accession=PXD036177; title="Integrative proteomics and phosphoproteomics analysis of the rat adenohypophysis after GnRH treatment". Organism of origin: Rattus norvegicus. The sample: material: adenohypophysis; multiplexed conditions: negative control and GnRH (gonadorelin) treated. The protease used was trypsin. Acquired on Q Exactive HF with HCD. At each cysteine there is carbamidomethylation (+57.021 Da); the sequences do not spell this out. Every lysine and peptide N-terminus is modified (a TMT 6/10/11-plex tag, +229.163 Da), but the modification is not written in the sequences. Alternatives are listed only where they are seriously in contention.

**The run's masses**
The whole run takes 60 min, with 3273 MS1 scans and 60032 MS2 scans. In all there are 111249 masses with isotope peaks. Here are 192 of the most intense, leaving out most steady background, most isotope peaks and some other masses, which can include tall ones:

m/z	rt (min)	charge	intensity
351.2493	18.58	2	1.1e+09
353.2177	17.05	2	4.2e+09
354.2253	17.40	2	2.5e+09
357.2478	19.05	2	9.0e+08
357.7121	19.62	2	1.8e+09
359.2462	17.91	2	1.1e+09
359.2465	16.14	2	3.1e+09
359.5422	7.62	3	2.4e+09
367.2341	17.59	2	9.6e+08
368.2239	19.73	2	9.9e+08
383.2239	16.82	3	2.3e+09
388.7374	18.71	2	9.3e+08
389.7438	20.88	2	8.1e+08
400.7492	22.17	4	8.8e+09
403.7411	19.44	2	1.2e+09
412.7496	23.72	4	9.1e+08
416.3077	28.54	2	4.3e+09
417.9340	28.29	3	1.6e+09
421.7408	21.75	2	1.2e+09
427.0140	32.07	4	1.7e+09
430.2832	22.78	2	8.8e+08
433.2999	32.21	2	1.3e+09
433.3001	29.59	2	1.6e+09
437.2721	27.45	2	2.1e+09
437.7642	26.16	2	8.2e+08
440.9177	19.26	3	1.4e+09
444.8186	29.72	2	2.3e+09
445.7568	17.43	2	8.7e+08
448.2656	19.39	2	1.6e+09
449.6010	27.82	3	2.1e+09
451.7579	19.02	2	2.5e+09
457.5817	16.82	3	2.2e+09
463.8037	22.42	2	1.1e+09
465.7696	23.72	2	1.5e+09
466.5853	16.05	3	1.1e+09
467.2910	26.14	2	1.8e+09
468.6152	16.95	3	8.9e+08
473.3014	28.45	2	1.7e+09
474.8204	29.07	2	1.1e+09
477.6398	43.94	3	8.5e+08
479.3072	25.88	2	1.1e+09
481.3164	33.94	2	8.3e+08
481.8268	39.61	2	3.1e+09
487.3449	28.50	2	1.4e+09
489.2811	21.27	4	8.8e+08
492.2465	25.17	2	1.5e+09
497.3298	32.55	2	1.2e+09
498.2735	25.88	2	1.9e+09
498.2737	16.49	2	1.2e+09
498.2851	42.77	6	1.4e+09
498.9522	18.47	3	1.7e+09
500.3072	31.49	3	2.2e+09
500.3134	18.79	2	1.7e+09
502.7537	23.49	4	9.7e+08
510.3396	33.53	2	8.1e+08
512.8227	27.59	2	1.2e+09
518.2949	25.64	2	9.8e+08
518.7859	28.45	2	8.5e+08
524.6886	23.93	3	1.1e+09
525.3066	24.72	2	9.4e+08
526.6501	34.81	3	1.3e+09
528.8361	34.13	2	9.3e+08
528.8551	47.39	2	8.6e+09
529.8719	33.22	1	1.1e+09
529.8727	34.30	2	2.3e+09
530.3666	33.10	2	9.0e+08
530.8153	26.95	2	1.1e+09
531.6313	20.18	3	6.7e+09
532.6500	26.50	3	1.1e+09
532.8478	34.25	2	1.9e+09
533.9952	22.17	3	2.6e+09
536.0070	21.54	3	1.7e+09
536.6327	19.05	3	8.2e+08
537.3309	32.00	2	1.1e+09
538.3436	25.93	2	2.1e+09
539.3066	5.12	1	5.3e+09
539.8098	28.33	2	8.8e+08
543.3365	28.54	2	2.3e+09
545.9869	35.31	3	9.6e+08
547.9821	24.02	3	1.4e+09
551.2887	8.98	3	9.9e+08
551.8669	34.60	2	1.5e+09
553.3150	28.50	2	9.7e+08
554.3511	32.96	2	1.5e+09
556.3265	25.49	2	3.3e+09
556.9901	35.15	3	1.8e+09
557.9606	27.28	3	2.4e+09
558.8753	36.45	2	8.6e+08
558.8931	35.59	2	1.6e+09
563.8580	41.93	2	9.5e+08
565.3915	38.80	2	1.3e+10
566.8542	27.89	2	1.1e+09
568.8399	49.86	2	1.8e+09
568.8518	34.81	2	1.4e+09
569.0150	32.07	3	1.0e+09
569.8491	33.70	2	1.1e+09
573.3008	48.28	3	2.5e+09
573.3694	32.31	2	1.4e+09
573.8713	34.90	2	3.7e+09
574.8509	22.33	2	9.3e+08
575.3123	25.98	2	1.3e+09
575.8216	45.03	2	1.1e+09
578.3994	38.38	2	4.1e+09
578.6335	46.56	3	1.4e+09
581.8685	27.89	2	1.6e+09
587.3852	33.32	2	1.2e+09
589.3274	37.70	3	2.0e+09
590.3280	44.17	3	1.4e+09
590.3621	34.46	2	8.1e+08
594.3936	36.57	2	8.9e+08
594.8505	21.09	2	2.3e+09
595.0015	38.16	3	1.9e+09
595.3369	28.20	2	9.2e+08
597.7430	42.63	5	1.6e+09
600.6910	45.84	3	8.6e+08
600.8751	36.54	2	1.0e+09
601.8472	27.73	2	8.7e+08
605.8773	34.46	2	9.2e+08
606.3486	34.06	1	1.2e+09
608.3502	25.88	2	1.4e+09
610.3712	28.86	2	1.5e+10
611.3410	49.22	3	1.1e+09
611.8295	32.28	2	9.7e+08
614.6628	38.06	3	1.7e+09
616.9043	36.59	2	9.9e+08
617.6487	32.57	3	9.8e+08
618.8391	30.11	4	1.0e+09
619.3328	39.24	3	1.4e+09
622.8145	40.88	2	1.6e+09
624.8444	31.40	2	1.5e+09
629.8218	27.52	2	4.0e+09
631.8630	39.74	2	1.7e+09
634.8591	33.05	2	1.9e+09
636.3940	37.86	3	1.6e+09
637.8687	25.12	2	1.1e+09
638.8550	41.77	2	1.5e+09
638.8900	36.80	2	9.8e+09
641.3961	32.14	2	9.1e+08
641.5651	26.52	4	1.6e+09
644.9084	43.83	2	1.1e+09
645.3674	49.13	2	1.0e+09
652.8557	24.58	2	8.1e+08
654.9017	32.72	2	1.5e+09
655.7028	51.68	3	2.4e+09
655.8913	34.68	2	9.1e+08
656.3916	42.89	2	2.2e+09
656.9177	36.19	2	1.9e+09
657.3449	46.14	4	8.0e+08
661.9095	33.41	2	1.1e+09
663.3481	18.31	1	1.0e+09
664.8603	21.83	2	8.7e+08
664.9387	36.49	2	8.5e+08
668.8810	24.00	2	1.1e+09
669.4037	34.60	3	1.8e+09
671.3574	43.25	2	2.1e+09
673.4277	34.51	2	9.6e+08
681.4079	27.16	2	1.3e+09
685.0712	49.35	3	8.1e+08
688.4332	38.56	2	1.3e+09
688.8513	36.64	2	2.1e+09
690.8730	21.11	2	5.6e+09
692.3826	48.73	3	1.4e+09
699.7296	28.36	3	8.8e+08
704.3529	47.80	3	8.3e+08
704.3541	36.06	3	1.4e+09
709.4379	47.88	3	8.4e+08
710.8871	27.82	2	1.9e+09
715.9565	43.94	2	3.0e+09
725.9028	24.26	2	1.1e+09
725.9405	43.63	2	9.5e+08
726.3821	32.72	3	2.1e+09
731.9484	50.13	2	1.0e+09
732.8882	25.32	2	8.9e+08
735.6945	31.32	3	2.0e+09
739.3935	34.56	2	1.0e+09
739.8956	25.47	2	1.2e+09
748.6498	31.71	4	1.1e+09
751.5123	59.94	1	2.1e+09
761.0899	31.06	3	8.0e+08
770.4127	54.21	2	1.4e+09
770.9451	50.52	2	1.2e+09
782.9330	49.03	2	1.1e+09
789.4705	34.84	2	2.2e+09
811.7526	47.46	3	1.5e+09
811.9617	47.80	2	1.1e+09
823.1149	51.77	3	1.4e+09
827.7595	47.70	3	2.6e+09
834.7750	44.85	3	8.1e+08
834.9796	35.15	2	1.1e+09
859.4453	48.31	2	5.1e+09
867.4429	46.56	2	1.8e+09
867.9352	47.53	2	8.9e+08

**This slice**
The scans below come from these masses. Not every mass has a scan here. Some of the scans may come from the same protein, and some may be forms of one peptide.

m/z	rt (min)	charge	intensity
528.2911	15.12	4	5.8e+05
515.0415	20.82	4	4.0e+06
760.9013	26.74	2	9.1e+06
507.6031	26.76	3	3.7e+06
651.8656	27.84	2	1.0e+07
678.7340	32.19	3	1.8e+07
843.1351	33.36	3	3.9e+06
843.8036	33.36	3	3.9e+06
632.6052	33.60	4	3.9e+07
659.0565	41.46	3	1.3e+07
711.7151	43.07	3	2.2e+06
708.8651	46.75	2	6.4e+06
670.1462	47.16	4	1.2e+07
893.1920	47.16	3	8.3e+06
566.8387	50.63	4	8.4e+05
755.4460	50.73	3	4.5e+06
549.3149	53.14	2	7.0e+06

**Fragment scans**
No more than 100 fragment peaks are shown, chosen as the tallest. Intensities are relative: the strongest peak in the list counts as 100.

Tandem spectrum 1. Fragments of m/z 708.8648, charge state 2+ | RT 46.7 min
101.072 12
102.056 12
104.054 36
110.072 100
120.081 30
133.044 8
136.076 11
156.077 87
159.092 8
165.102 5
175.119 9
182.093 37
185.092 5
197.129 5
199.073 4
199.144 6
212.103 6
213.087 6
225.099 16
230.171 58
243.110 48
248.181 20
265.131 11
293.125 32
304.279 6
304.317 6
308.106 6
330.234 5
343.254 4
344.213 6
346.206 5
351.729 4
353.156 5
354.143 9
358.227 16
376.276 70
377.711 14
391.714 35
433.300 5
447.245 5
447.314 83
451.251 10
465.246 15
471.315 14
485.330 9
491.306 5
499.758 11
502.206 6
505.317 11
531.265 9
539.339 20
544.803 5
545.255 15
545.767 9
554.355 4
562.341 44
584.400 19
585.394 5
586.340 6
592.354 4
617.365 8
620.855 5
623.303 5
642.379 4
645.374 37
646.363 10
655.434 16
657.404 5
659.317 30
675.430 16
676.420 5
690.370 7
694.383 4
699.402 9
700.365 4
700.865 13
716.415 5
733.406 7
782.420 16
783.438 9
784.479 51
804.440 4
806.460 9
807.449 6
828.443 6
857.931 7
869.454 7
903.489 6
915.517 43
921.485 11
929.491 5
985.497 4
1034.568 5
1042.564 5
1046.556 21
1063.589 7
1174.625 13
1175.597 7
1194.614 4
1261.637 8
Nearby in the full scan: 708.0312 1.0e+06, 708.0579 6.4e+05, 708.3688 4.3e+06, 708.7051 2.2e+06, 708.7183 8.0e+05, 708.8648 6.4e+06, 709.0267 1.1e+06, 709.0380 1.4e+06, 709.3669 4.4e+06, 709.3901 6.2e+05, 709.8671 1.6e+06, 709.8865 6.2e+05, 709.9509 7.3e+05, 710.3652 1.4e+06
First choice: QLLAEMMQSH (prob. 0.99)
Source protein: von Willebrand factor A domain-containing protein 8 (Vwa8, A0A0G2K3W1)
Peak annotations: [(156.077, "y1+"), (243.110, "y2+"), (502.206, "y4+"), (358.227, "b1+"), (471.315, "b2+"), (584.400, "b3+"), (655.434, "b4+"), (784.479, "b5+"), (915.517, "b6+"), (1046.556, "b7+"), (1174.625, "b8+"), (1261.637, "b9+"), (225.099, "y2-H2O+"), (353.156, "y3-H2O+"), (354.143, "y3-NH3+"), (330.234, "a1+"), (101.072, "Q immonium"), (102.056, "E immonium"), (104.054, "M immonium"), (110.072, "H immonium"), (230.171, "tag ion")]

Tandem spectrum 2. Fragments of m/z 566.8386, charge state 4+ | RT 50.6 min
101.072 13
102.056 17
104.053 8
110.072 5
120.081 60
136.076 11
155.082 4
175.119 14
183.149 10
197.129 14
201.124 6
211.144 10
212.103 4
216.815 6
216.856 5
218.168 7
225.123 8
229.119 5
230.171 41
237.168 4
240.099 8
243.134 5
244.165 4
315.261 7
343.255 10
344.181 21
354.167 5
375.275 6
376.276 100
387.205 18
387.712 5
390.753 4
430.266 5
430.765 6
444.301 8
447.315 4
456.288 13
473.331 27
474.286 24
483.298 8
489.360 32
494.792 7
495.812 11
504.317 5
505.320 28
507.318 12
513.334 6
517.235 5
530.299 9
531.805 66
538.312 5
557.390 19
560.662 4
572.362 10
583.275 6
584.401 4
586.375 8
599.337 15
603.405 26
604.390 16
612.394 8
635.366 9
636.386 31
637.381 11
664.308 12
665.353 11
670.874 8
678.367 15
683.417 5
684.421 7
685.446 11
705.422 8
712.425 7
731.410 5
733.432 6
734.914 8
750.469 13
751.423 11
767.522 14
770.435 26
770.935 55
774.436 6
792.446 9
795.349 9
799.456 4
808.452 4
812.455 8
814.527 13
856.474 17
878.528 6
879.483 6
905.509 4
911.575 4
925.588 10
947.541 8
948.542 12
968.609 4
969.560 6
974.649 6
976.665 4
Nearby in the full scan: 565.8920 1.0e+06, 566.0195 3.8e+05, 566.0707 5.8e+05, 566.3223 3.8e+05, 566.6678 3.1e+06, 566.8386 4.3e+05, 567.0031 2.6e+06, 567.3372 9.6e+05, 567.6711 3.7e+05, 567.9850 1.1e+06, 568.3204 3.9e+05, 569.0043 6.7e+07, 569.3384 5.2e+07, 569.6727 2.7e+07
First choice: NTPGLSGLVDLGPPLVEK (prob. 0.99)
Source protein: Enhancer trap locus 4 (Etl4, A0A8I6GEH8)
Peak annotations: [(376.276, "y1+"), (505.320, "y2+"), (604.390, "y3+"), (814.527, "y5+"), (911.575, "y6+"), (456.288, "y6++"), (968.609, "y7+"), (599.337, "b4+"), (712.425, "b5+"), (799.456, "b6+"), (856.474, "b7+"), (969.560, "b8+"), (586.375, "y3-H2O+"), (102.056, "E immonium"), (230.171, "tag ion")]

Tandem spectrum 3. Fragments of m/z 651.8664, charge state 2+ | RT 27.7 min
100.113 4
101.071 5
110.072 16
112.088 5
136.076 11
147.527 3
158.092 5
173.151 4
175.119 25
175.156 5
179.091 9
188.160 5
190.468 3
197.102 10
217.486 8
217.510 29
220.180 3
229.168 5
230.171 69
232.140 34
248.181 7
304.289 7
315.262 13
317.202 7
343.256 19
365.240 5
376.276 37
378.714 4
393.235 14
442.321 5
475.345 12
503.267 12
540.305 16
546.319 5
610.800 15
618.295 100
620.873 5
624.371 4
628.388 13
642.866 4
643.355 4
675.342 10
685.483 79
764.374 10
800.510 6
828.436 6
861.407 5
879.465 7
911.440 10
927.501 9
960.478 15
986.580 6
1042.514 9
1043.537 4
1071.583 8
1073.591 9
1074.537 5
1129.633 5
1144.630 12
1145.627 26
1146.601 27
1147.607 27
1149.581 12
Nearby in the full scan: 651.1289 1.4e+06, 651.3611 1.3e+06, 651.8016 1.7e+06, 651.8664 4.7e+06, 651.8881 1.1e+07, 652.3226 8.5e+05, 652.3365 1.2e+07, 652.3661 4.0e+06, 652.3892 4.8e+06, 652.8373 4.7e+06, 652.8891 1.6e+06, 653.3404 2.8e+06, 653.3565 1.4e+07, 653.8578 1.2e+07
First choice: IVADAASVDGR (prob. 0.98)
Source protein: von Willebrand factor A domain-containing protein 8 (Vwa8, A0A0G2K3W1)
Peak annotations: [(175.119, "y1+"), (232.140, "y2+"), (675.342, "y7+"), (861.407, "y9+"), (960.478, "y10+"), (343.256, "b1+"), (442.321, "b2+"), (628.388, "b4+"), (1071.583, "b9+"), (158.092, "y1-NH3+"), (315.262, "a1+"), (642.866, "precursor-H2O++"), (643.355, "precursor-NH3++"), (112.088, "R-NH3 immonium"), (230.171, "tag ion")]

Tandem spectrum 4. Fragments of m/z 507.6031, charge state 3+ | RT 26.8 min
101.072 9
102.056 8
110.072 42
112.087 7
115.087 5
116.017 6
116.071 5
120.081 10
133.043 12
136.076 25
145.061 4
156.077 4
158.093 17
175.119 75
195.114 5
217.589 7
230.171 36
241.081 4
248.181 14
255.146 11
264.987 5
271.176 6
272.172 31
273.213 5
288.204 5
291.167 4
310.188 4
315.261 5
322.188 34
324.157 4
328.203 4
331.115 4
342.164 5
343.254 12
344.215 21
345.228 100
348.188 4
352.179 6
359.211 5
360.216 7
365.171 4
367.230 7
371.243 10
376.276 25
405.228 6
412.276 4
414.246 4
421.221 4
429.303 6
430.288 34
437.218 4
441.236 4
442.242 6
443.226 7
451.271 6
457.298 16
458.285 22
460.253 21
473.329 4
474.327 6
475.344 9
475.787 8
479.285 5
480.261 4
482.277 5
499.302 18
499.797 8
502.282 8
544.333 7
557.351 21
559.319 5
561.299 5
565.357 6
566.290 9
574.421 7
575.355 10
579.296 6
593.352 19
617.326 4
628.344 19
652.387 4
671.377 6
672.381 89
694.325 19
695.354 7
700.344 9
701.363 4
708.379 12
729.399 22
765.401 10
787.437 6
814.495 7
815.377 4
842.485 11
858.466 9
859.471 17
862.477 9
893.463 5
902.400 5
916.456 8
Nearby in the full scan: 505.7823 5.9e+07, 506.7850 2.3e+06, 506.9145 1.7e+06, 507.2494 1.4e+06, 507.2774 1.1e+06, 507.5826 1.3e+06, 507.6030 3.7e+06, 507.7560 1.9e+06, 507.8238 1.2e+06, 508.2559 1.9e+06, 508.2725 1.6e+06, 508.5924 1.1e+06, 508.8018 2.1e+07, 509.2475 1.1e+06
First choice: LSYN(deam)GQEQVPR (prob. 0.99)
Source protein: Lysophosphatidic acid phosphatase type 6 (Acp6, F6Q1U6)
Peak annotations: [(175.119, "y1+"), (272.172, "y2+"), (371.243, "y3+"), (499.302, "y4+"), (628.344, "y5+"), (343.254, "b1+"), (430.288, "b2+"), (593.352, "b3+"), (708.379, "b4+"), (765.401, "b5+"), (893.463, "b6+"), (158.093, "y1-NH3+"), (255.146, "y2-NH3+"), (482.277, "y4-NH3+"), (412.276, "b2-H2O+"), (315.261, "a1+"), (565.357, "a3+"), (101.072, "Q immonium"), (102.056, "E immonium"), (112.087, "R-NH3 immonium"), (136.076, "Y immonium"), (230.171, "tag ion")]

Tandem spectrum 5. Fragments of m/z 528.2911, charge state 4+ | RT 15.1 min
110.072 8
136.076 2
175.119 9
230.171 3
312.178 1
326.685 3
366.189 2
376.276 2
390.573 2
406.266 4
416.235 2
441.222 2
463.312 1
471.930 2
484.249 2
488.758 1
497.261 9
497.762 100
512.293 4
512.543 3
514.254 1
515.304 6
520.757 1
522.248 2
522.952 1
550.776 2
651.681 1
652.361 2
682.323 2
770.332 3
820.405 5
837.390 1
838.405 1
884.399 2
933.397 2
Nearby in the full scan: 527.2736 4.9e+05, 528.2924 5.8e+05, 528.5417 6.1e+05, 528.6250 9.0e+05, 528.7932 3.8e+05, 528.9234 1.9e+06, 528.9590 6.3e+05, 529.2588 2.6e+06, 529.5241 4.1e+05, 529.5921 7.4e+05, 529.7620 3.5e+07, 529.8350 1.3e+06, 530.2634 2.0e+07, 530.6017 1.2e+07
First choice: RDVKPDEDM(ox)SSK (prob. 0.90)
Source protein: Enhancer trap locus 4 (Etl4, A0A8I6GEH8)
Peak annotations: [(376.276, "y1+"), (463.312, "y2+"), (390.573, "b6+++"), (471.930, "b8+++"), (512.293, "precursor-CH4SO++++"), (230.171, "tag ion"), (512.543, "precursor-CH4SO++++ iso1")]

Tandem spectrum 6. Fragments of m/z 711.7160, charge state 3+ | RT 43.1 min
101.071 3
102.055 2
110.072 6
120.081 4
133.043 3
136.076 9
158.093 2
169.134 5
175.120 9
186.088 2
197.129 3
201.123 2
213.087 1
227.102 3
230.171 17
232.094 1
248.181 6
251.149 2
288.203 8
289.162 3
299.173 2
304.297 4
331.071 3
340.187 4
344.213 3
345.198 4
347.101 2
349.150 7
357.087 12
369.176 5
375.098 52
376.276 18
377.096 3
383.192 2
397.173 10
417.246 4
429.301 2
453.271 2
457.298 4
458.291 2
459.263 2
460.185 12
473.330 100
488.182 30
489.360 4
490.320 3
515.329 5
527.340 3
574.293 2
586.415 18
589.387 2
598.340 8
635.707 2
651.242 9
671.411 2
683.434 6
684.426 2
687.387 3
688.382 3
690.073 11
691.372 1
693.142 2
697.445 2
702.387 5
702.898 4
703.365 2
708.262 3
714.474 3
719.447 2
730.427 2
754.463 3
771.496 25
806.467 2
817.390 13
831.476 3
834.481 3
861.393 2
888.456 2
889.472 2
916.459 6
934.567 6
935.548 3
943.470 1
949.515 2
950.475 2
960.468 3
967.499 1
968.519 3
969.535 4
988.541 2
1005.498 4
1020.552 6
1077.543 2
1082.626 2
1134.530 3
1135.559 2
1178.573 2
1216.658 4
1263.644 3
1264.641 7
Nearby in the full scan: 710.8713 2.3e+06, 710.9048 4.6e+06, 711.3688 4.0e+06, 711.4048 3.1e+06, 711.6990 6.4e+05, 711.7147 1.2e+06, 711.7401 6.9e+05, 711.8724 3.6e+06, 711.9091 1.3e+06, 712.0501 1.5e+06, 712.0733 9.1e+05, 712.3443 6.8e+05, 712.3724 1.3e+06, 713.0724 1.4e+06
First choice: TQDQDVPVADYGQVVLR with an M+1 precursor (prob. 0.85); alternatively something else (prob. 0.15)
Source protein: Enhancer trap locus 4 (Etl4, A0A8I6GEH8)
Peak annotations: [(175.120, "y1+"), (288.203, "y2+"), (671.411, "y6+"), (834.481, "y7+"), (949.515, "y8+"), (1020.552, "y9+"), (1216.658, "y11+"), (574.293, "b3+"), (817.390, "b5+"), (916.459, "b6+"), (158.093, "y1-NH3+"), (888.456, "a6+"), (101.071, "Q immonium"), (136.076, "Y immonium"), (230.171, "tag ion")]

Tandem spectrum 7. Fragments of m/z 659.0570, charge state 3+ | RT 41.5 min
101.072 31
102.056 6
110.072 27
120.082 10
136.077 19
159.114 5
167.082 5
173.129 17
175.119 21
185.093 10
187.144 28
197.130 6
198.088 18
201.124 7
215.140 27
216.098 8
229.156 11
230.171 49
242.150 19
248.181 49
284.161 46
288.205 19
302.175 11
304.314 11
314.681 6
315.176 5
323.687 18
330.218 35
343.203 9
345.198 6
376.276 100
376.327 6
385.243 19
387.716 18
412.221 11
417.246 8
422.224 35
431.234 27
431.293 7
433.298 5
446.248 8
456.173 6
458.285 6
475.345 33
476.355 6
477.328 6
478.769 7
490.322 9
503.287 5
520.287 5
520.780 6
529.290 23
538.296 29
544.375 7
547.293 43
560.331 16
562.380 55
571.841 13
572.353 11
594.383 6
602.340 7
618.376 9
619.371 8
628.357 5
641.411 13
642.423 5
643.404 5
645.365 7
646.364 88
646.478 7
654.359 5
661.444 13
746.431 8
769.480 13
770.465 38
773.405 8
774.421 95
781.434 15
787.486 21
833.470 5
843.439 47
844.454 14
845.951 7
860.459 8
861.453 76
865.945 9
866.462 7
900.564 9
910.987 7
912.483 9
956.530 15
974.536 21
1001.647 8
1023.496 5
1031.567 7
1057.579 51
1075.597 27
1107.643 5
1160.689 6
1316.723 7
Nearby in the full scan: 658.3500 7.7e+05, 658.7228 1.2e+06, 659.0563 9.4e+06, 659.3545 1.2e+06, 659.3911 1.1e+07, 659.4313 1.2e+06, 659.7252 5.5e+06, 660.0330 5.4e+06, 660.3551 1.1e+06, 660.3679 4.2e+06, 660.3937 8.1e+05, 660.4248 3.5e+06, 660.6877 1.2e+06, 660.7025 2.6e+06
First choice: DTTVQSLTLQPSVK (prob. 0.99)
Source protein: von Willebrand factor A domain-containing protein 8 (Vwa8, A0A0G2K3W1)
Peak annotations: [(376.276, "y1+"), (475.345, "y2+"), (562.380, "y3+"), (330.218, "y4++"), (787.486, "y5+"), (900.564, "y6+"), (345.198, "b1+"), (446.248, "b2+"), (547.293, "b3+"), (646.364, "b4+"), (774.421, "b5+"), (861.453, "b6+"), (974.536, "b7+"), (1075.597, "b8+"), (1316.723, "b10+"), (544.375, "y3-H2O+"), (641.411, "y4-H2O+"), (769.480, "y5-H2O+"), (770.465, "y5-NH3+"), (385.243, "y5-H2O++"), (529.290, "b3-H2O+"), (628.357, "b4-H2O+"), (843.439, "b6-H2O+"), (956.530, "b7-H2O+"), (1057.579, "b8-H2O+"), (746.431, "a5+"), (167.082, "PS-H2O internal"), (173.129, "TV-CO internal"), (185.093, "PS internal"), (187.144, "LT-CO internal"), (197.130, "LT-H2O internal"), (198.088, "QS-H2O internal"), (201.124, "TV internal"), (215.140, "LT internal"), (216.098, "QS internal"), (242.150, "LQ internal"), (284.161, "PSV internal"), (412.221, "QPSV internal"), (101.072, "Q immonium"), (230.171, "tag ion")]

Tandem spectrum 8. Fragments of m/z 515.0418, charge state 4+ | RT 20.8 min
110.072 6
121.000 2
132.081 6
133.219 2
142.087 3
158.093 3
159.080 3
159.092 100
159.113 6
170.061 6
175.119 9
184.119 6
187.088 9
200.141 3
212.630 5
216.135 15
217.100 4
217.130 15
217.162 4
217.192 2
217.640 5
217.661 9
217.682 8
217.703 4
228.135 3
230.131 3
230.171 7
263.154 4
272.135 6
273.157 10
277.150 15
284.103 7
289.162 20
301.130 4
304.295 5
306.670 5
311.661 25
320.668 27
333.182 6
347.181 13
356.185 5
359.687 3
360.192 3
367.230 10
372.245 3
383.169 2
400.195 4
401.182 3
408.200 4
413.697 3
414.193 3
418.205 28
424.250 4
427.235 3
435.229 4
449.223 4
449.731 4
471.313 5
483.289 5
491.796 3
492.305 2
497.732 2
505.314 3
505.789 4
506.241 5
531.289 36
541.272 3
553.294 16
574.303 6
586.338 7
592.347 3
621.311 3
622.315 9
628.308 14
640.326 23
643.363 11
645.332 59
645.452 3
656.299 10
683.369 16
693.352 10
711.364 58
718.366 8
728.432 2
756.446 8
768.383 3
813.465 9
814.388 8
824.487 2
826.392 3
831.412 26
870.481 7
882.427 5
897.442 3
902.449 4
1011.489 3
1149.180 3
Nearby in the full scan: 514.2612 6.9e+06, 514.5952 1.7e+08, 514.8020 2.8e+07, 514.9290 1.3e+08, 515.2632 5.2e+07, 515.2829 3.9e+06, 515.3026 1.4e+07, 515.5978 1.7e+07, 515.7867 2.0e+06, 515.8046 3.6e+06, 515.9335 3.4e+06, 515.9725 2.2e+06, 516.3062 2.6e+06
First choice: none found
Several fragments fit a peptide of similar m/z: HGESAWNLENR (3+), giving y1+ 175.119, y2+ 289.162, y3+ 418.205, b2+ 424.250, y4+ 531.289, b3+ 553.294, b4+ 640.326, y5+ 645.332, b5+ 711.364, y6+ 831.412, b6+ 897.442, y7+ 902.449, b7+ 1011.489

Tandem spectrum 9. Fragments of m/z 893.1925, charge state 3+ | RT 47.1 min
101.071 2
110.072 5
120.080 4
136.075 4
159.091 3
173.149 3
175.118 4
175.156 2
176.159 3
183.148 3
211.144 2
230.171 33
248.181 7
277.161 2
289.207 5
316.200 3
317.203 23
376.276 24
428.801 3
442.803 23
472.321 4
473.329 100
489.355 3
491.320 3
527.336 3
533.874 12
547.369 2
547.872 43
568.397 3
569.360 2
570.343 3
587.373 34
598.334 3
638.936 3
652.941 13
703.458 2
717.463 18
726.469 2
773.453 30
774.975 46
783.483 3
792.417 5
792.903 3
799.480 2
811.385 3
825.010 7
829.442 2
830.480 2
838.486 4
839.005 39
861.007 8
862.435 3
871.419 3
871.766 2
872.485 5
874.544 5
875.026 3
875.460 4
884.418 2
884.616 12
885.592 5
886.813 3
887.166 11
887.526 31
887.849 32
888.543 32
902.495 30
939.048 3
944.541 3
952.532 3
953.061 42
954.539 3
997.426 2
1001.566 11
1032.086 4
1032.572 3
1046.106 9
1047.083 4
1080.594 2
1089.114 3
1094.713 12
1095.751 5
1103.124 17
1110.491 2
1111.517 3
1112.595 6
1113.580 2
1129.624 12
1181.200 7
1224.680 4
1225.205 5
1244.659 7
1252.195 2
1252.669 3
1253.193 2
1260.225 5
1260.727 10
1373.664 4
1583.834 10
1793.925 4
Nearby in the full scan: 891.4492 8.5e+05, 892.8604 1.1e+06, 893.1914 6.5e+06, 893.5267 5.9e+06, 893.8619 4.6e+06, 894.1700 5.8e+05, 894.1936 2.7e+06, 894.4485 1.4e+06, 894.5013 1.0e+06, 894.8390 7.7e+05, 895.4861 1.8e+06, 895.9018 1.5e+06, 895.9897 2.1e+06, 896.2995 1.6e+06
First choice: SPLKPLPLEDQVEWNPK (prob. 0.99)
Source protein: Lysophosphatidic acid phosphatase type 6 (Acp6, F6Q1U6)
Peak annotations: [(376.276, "y1+"), (473.329, "y2+"), (587.373, "y3+"), (773.453, "y4+"), (902.495, "y5+"), (1001.566, "y6+"), (1129.624, "y7+"), (1244.659, "y8+"), (1583.834, "y11+"), (792.417, "y11++"), (317.203, "b1+"), (527.336, "b3+"), (442.803, "b4++"), (547.872, "b6++"), (652.941, "b8++"), (717.463, "b9++"), (774.975, "b10++"), (839.005, "b11++"), (888.543, "b12++"), (953.061, "b13++"), (1046.106, "b14++"), (1103.124, "b15++"), (569.360, "y3-H2O+"), (570.343, "y3-NH3+"), (1112.595, "y7-NH3+"), (944.541, "b13-NH3++"), (289.207, "a1+"), (183.148, "PL-CO internal"), (211.144, "PL internal"), (101.071, "Q immonium"), (159.091, "W immonium"), (230.171, "tag ion")]

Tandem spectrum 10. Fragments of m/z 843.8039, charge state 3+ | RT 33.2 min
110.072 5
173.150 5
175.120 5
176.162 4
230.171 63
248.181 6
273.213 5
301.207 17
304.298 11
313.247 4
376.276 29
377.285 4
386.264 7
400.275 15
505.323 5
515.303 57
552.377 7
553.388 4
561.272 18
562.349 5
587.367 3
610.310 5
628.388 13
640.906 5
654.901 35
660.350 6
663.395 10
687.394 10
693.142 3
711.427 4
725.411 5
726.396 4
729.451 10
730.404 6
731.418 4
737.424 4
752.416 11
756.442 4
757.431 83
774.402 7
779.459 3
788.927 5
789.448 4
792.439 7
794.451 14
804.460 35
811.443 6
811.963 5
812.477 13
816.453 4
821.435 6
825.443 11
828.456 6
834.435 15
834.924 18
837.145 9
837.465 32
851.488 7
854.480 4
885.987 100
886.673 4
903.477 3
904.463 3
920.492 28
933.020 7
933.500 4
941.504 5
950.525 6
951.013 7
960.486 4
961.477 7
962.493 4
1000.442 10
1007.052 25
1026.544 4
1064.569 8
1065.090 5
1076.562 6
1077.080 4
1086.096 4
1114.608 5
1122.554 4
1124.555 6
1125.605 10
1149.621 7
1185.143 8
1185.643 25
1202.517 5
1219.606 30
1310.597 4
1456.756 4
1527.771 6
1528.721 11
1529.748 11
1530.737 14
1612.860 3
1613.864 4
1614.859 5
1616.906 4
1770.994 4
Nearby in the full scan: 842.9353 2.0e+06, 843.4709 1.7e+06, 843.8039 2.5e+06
First choice: AVDLEPPKPSDQETGEK with an M+2 precursor (prob. 0.99)
Source protein: Protein Niban 2 (Niban2, B4F7E8)
Peak annotations: [(376.276, "y1+"), (505.323, "y2+"), (562.349, "y3+"), (663.395, "y4+"), (792.439, "y5+"), (920.492, "y6+"), (1122.554, "y8+"), (1219.606, "y9+"), (610.310, "y9++"), (788.927, "y10++"), (837.465, "y11++"), (1770.994, "y12+"), (885.987, "y12++"), (950.525, "y13++"), (1007.052, "y14++"), (1064.569, "y15++"), (301.207, "b1+"), (400.275, "b2+"), (515.303, "b3+"), (628.388, "b4+"), (757.431, "b5+"), (854.480, "b6+"), (654.901, "b8++"), (804.460, "b11++"), (933.020, "b13++"), (1076.562, "b16++"), (903.477, "y6-NH3+"), (828.456, "y11-H2O++"), (941.504, "y13-H2O++"), (273.213, "a1+"), (837.145, "precursor-H2O+++"), (851.488, "PPKPSD internal"), (230.171, "tag ion")]

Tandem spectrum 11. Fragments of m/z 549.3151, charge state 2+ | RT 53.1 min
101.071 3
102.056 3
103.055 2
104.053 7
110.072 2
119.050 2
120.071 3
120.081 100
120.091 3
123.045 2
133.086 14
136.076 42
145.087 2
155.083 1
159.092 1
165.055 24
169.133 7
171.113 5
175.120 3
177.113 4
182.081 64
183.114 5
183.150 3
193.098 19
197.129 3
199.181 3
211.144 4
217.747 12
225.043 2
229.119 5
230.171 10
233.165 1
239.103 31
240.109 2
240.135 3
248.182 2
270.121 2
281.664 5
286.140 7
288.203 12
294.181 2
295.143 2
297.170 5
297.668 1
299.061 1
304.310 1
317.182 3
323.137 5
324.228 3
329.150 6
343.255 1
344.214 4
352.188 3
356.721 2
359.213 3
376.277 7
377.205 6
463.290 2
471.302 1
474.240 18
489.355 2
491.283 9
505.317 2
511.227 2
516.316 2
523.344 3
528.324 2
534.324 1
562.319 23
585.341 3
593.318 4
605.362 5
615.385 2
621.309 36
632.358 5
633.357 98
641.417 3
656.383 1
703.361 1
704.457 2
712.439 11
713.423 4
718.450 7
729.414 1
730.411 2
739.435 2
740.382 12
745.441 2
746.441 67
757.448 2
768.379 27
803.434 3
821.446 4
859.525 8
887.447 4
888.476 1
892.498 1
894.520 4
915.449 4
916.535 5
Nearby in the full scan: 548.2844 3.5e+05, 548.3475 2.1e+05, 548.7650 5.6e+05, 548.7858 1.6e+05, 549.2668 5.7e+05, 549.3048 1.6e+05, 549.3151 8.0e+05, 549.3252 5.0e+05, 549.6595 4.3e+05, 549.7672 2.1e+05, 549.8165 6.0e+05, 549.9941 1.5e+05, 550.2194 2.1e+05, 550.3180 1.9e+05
First choice: NFAALLGY (prob. 0.99)
Source protein: von Willebrand factor A domain-containing protein 8 (Vwa8, A0A0G2K3W1)
Peak annotations: [(182.081, "y1+"), (239.103, "y2+"), (352.188, "y3+"), (344.214, "b1+"), (491.283, "b2+"), (562.319, "b3+"), (633.357, "b4+"), (746.441, "b5+"), (859.525, "b6+"), (729.414, "b5-NH3+"), (463.290, "a2+"), (534.324, "a3+"), (605.362, "a4+"), (718.450, "a5+"), (171.113, "LG internal"), (120.081, "F immonium"), (136.076, "Y immonium"), (230.171, "tag ion")]

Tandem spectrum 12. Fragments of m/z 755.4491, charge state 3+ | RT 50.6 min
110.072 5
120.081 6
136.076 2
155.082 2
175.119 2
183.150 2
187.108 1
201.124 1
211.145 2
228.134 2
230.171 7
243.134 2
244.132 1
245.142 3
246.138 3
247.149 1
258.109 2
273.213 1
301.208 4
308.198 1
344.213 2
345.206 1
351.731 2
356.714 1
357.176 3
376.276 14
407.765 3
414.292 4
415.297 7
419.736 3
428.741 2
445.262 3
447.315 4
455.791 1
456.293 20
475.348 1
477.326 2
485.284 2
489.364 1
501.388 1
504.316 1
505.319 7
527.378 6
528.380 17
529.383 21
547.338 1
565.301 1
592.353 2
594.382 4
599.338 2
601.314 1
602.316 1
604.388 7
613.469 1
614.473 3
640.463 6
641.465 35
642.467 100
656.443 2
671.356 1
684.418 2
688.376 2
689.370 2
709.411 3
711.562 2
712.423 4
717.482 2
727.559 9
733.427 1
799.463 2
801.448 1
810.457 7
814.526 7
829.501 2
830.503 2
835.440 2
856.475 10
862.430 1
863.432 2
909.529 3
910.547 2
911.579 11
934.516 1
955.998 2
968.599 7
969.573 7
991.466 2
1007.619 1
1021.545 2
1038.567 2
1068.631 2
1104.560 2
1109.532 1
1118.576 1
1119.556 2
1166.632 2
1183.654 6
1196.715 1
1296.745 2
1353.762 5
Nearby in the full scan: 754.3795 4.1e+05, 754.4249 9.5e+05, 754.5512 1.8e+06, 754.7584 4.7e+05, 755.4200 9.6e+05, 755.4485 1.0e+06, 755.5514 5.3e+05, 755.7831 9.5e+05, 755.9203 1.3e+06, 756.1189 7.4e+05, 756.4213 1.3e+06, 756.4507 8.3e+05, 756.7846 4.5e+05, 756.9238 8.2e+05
The same neutral mass as scan 2, at another charge and at about the same time. Recurring here: scan 2's b8+, y1+, y2+, y3+, y5+, y6+, y6++ and y7+.
First choice: NTPGLSGLVDLGPPLVEK (prob. 0.99)
Source protein: Enhancer trap locus 4 (Etl4, A0A8I6GEH8)
Peak annotations: [(376.276, "y1+"), (505.319, "y2+"), (604.388, "y3+"), (717.482, "y4+"), (814.526, "y5+"), (407.765, "y5++"), (911.579, "y6+"), (456.293, "y6++"), (968.599, "y7+"), (1196.715, "y9+"), (910.547, "y16++"), (344.213, "b1+"), (445.262, "b2+"), (599.338, "b4+"), (712.423, "b5+"), (799.463, "b6+"), (856.475, "b7+"), (969.573, "b8+"), (1068.631, "b9+"), (1183.654, "b10+"), (1296.745, "b11+"), (1353.762, "b12+"), (1166.632, "b10-NH3+"), (308.198, "PPL internal"), (230.171, "tag ion")]
Apparently also in the isolation window: LTEDFVSHLETELEQSR (3+), giving y1+ 175.119, b4+ 688.376, b5+ 835.440, y7+ 862.430, b6+ 934.516, y8+ 991.466, b7+ 1021.545, y9+ 1104.560

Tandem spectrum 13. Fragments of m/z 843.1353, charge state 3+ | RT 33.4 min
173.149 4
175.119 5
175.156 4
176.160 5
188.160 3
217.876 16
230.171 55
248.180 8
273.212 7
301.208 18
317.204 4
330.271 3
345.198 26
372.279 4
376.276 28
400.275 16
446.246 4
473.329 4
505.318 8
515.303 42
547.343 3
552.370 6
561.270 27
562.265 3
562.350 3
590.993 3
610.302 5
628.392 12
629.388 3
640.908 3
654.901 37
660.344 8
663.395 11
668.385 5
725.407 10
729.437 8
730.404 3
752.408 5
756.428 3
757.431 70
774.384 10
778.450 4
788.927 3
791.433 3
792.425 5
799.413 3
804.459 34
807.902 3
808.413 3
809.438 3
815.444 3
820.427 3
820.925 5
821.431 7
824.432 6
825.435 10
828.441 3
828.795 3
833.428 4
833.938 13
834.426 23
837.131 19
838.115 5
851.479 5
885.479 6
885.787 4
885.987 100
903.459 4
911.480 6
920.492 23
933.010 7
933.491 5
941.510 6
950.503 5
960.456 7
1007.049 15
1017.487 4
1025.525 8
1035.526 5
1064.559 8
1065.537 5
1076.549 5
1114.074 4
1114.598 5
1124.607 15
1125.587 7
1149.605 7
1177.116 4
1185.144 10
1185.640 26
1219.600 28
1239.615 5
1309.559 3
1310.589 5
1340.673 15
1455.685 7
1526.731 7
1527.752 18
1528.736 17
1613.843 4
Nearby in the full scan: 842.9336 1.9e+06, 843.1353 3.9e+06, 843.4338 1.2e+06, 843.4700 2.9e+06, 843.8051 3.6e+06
First choice: AVDLEPPKPSDQETGEK (prob. 0.99)
Source protein: Protein Niban 2 (Niban2, B4F7E8)
Peak annotations: [(376.276, "y1+"), (505.318, "y2+"), (562.350, "y3+"), (663.395, "y4+"), (792.425, "y5+"), (920.492, "y6+"), (1035.526, "y7+"), (1219.600, "y9+"), (610.302, "y9++"), (788.927, "y10++"), (885.987, "y12++"), (950.503, "y13++"), (1007.049, "y14++"), (1064.559, "y15++"), (301.208, "b1+"), (400.275, "b2+"), (515.303, "b3+"), (628.392, "b4+"), (757.431, "b5+"), (654.901, "b8++"), (804.459, "b11++"), (933.010, "b13++"), (1076.549, "b16++"), (903.459, "y6-NH3+"), (1017.487, "y7-H2O+"), (828.441, "y11-H2O++"), (941.510, "y13-H2O++"), (273.212, "a1+"), (372.279, "a2+"), (729.437, "a5+"), (837.131, "precursor-H2O+++"), (552.370, "PPK internal"), (851.479, "PPKPSD internal"), (230.171, "tag ion")]

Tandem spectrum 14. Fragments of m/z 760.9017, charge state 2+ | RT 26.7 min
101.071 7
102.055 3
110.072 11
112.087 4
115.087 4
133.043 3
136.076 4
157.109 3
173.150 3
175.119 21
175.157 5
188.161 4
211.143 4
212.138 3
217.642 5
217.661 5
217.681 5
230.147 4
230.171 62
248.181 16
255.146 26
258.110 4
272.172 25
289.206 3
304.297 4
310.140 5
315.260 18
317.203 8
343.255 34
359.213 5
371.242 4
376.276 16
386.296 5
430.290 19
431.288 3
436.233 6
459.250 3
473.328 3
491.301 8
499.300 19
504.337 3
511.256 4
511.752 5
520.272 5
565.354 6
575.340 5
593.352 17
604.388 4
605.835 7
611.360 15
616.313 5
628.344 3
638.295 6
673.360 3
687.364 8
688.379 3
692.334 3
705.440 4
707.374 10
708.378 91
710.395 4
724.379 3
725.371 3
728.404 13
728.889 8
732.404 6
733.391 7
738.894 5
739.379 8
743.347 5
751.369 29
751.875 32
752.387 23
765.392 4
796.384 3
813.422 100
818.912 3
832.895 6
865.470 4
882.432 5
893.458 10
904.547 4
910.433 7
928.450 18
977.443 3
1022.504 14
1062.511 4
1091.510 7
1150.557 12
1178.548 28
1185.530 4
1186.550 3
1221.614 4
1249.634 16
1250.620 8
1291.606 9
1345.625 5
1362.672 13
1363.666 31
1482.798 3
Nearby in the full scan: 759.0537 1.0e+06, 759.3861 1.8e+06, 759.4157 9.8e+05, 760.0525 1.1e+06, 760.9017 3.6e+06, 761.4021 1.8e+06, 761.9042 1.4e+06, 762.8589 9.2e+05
Same neutral mass as scan 4, at another charge and at about the same time. The peaks in common include scan 4's b4+, b5+, b6+, y1+, y2+, y3+, y4+ and y5+.
First choice: LSYN(deam)GQEQVPR (prob. 0.99)
Source protein: Lysophosphatidic acid phosphatase type 6 (Acp6, F6Q1U6)
Peak annotations: [(175.119, "y1+"), (272.172, "y2+"), (371.242, "y3+"), (499.300, "y4+"), (628.344, "y5+"), (813.422, "y7+"), (928.450, "y8+"), (1091.510, "y9+"), (1178.548, "y10+"), (343.255, "b1+"), (430.290, "b2+"), (593.352, "b3+"), (708.378, "b4+"), (765.392, "b5+"), (893.458, "b6+"), (1022.504, "b7+"), (1150.557, "b8+"), (1249.634, "b9+"), (157.109, "y1-H2O+"), (255.146, "y2-NH3+"), (739.379, "y6-NH3+"), (910.433, "y8-H2O+"), (575.340, "b3-H2O+"), (315.260, "a1+"), (565.354, "a3+"), (865.470, "a6+"), (752.387, "precursor-NH3++"), (258.110, "QE internal"), (101.071, "Q immonium"), (102.055, "E immonium"), (112.087, "R-NH3 immonium"), (136.076, "Y immonium"), (230.171, "tag ion")]

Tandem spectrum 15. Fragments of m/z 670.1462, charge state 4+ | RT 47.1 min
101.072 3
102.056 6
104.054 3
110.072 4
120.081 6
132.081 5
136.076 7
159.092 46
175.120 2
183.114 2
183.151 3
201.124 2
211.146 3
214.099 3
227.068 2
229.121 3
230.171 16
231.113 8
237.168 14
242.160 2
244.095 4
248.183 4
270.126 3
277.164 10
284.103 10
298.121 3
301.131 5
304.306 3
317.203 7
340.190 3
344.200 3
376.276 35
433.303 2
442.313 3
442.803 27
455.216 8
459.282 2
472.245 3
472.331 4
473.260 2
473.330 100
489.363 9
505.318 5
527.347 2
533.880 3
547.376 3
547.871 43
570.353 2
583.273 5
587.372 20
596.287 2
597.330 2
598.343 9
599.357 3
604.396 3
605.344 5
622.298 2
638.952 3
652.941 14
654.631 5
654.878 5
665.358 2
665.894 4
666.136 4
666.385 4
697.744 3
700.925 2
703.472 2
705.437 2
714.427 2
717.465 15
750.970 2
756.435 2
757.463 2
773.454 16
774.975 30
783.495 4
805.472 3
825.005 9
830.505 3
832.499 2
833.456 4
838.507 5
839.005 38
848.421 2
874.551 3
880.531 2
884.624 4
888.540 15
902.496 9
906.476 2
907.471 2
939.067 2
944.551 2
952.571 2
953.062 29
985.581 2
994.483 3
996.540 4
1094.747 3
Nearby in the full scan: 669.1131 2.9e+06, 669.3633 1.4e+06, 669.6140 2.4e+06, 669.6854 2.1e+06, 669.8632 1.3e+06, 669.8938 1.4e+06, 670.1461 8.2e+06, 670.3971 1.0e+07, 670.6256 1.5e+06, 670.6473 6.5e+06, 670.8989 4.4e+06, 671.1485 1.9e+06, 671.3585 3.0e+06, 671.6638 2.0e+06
The same neutral mass as scan 9, at another charge and at about the same time. The peaks in common include scan 9's b11++, b12++, b13++, y1+, y2+, y3+, y4+ and y5+.
First choice: SPLKPLPLEDQVEWNPK (prob. 0.99)
Source protein: Lysophosphatidic acid phosphatase type 6 (Acp6, F6Q1U6)
Peak annotations: [(376.276, "y1+"), (473.330, "y2+"), (237.168, "y2++"), (587.372, "y3+"), (773.454, "y4+"), (902.496, "y5+"), (317.203, "b1+"), (442.803, "b4++"), (547.871, "b6++"), (652.941, "b8++"), (717.465, "b9++"), (774.975, "b10++"), (839.005, "b11++"), (888.540, "b12++"), (953.062, "b13++"), (944.551, "b13-NH3++"), (665.894, "precursor-NH3++++"), (183.151, "PL-CO internal"), (201.124, "VE-CO internal"), (211.146, "PL internal"), (229.121, "VE internal"), (244.095, "DQ internal"), (301.131, "WN internal"), (340.190, "PLE internal"), (455.216, "PLED internal"), (583.273, "PLEDQ internal"), (101.072, "Q immonium"), (102.056, "E immonium"), (159.092, "W immonium"), (230.171, "tag ion")]

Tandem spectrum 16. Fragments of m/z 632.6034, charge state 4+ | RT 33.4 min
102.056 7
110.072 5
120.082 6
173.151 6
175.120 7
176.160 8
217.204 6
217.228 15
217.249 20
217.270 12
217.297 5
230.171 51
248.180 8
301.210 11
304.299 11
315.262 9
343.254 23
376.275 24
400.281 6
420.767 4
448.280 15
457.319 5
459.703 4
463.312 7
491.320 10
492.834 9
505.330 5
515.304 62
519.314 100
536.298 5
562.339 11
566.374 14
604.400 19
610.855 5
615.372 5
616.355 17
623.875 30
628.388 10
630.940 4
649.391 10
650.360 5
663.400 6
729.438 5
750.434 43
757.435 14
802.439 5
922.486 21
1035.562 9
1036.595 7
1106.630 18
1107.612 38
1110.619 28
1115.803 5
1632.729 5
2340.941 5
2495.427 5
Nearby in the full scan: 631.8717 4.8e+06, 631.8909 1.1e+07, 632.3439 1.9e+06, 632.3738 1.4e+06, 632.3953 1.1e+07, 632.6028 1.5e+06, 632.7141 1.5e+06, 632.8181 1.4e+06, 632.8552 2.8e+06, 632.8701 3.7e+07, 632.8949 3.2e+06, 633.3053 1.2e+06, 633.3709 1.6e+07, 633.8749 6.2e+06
Same neutral mass as scan 13, at another charge and at about the same time. Shared peaks include scan 13's b1+, b2+, b3+, b4+, b5+, y1+, y3+ and y4+.
First choice: AVDLEPPKPSDQETGEK (prob. 0.99)
Source protein: Protein Niban 2 (Niban2, B4F7E8)
Peak annotations: [(376.275, "y1+"), (562.339, "y3+"), (663.400, "y4+"), (301.210, "b1+"), (400.281, "b2+"), (515.304, "b3+"), (628.388, "b4+"), (757.435, "b5+"), (729.438, "a5+"), (102.056, "E immonium"), (230.171, "tag ion")]

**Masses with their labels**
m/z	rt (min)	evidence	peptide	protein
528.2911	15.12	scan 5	RDVKPDEDM(ox)SSK	Etl4
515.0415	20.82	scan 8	unknown	-
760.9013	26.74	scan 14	LSYN(deam)GQEQVPR	Acp6
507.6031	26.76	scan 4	LSYN(deam)GQEQVPR	Acp6
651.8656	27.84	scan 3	IVADAASVDGR	Vwa8
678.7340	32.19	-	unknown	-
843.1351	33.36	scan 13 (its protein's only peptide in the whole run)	AVDLEPPKPSDQETGEK	Niban2 (rests on one peptide)
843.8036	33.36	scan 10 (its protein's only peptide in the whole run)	AVDLEPPKPSDQETGEK with an M+2 precursor	Niban2 (rests on one peptide)
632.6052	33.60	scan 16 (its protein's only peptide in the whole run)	AVDLEPPKPSDQETGEK	Niban2 (rests on one peptide)
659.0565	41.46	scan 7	DTTVQSLTLQPSVK	Vwa8
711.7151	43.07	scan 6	TQDQDVPVADYGQVVLR with an M+1 precursor	Etl4
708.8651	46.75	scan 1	QLLAEMMQSH	Vwa8
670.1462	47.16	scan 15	SPLKPLPLEDQVEWNPK	Acp6
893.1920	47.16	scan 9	SPLKPLPLEDQVEWNPK	Acp6
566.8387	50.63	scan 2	NTPGLSGLVDLGPPLVEK	Etl4
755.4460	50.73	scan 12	NTPGLSGLVDLGPPLVEK	Etl4
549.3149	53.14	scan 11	NFAALLGY	Vwa8

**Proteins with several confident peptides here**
- Scans 1, 3, 7 and 11: 4 peptides of von Willebrand factor A domain-containing protein 8 (Vwa8, A0A0G2K3W1). These scans cover residues 428-437, 458-465, 809-822 and 876-886 of its 1905 residues.
- Scans 2, 5, 6 and 12: 3 peptides of Enhancer trap locus 4 (Etl4, A0A8I6GEH8). These scans cover residues 423-434, 578-595 and 1390-1406 of its 1992 residues.
- Scans 4, 9, 14 and 15: 2 peptides of Lysophosphatidic acid phosphatase type 6 (Acp6, F6Q1U6). These scans cover residues 51-67 and 363-373 of its 413 residues.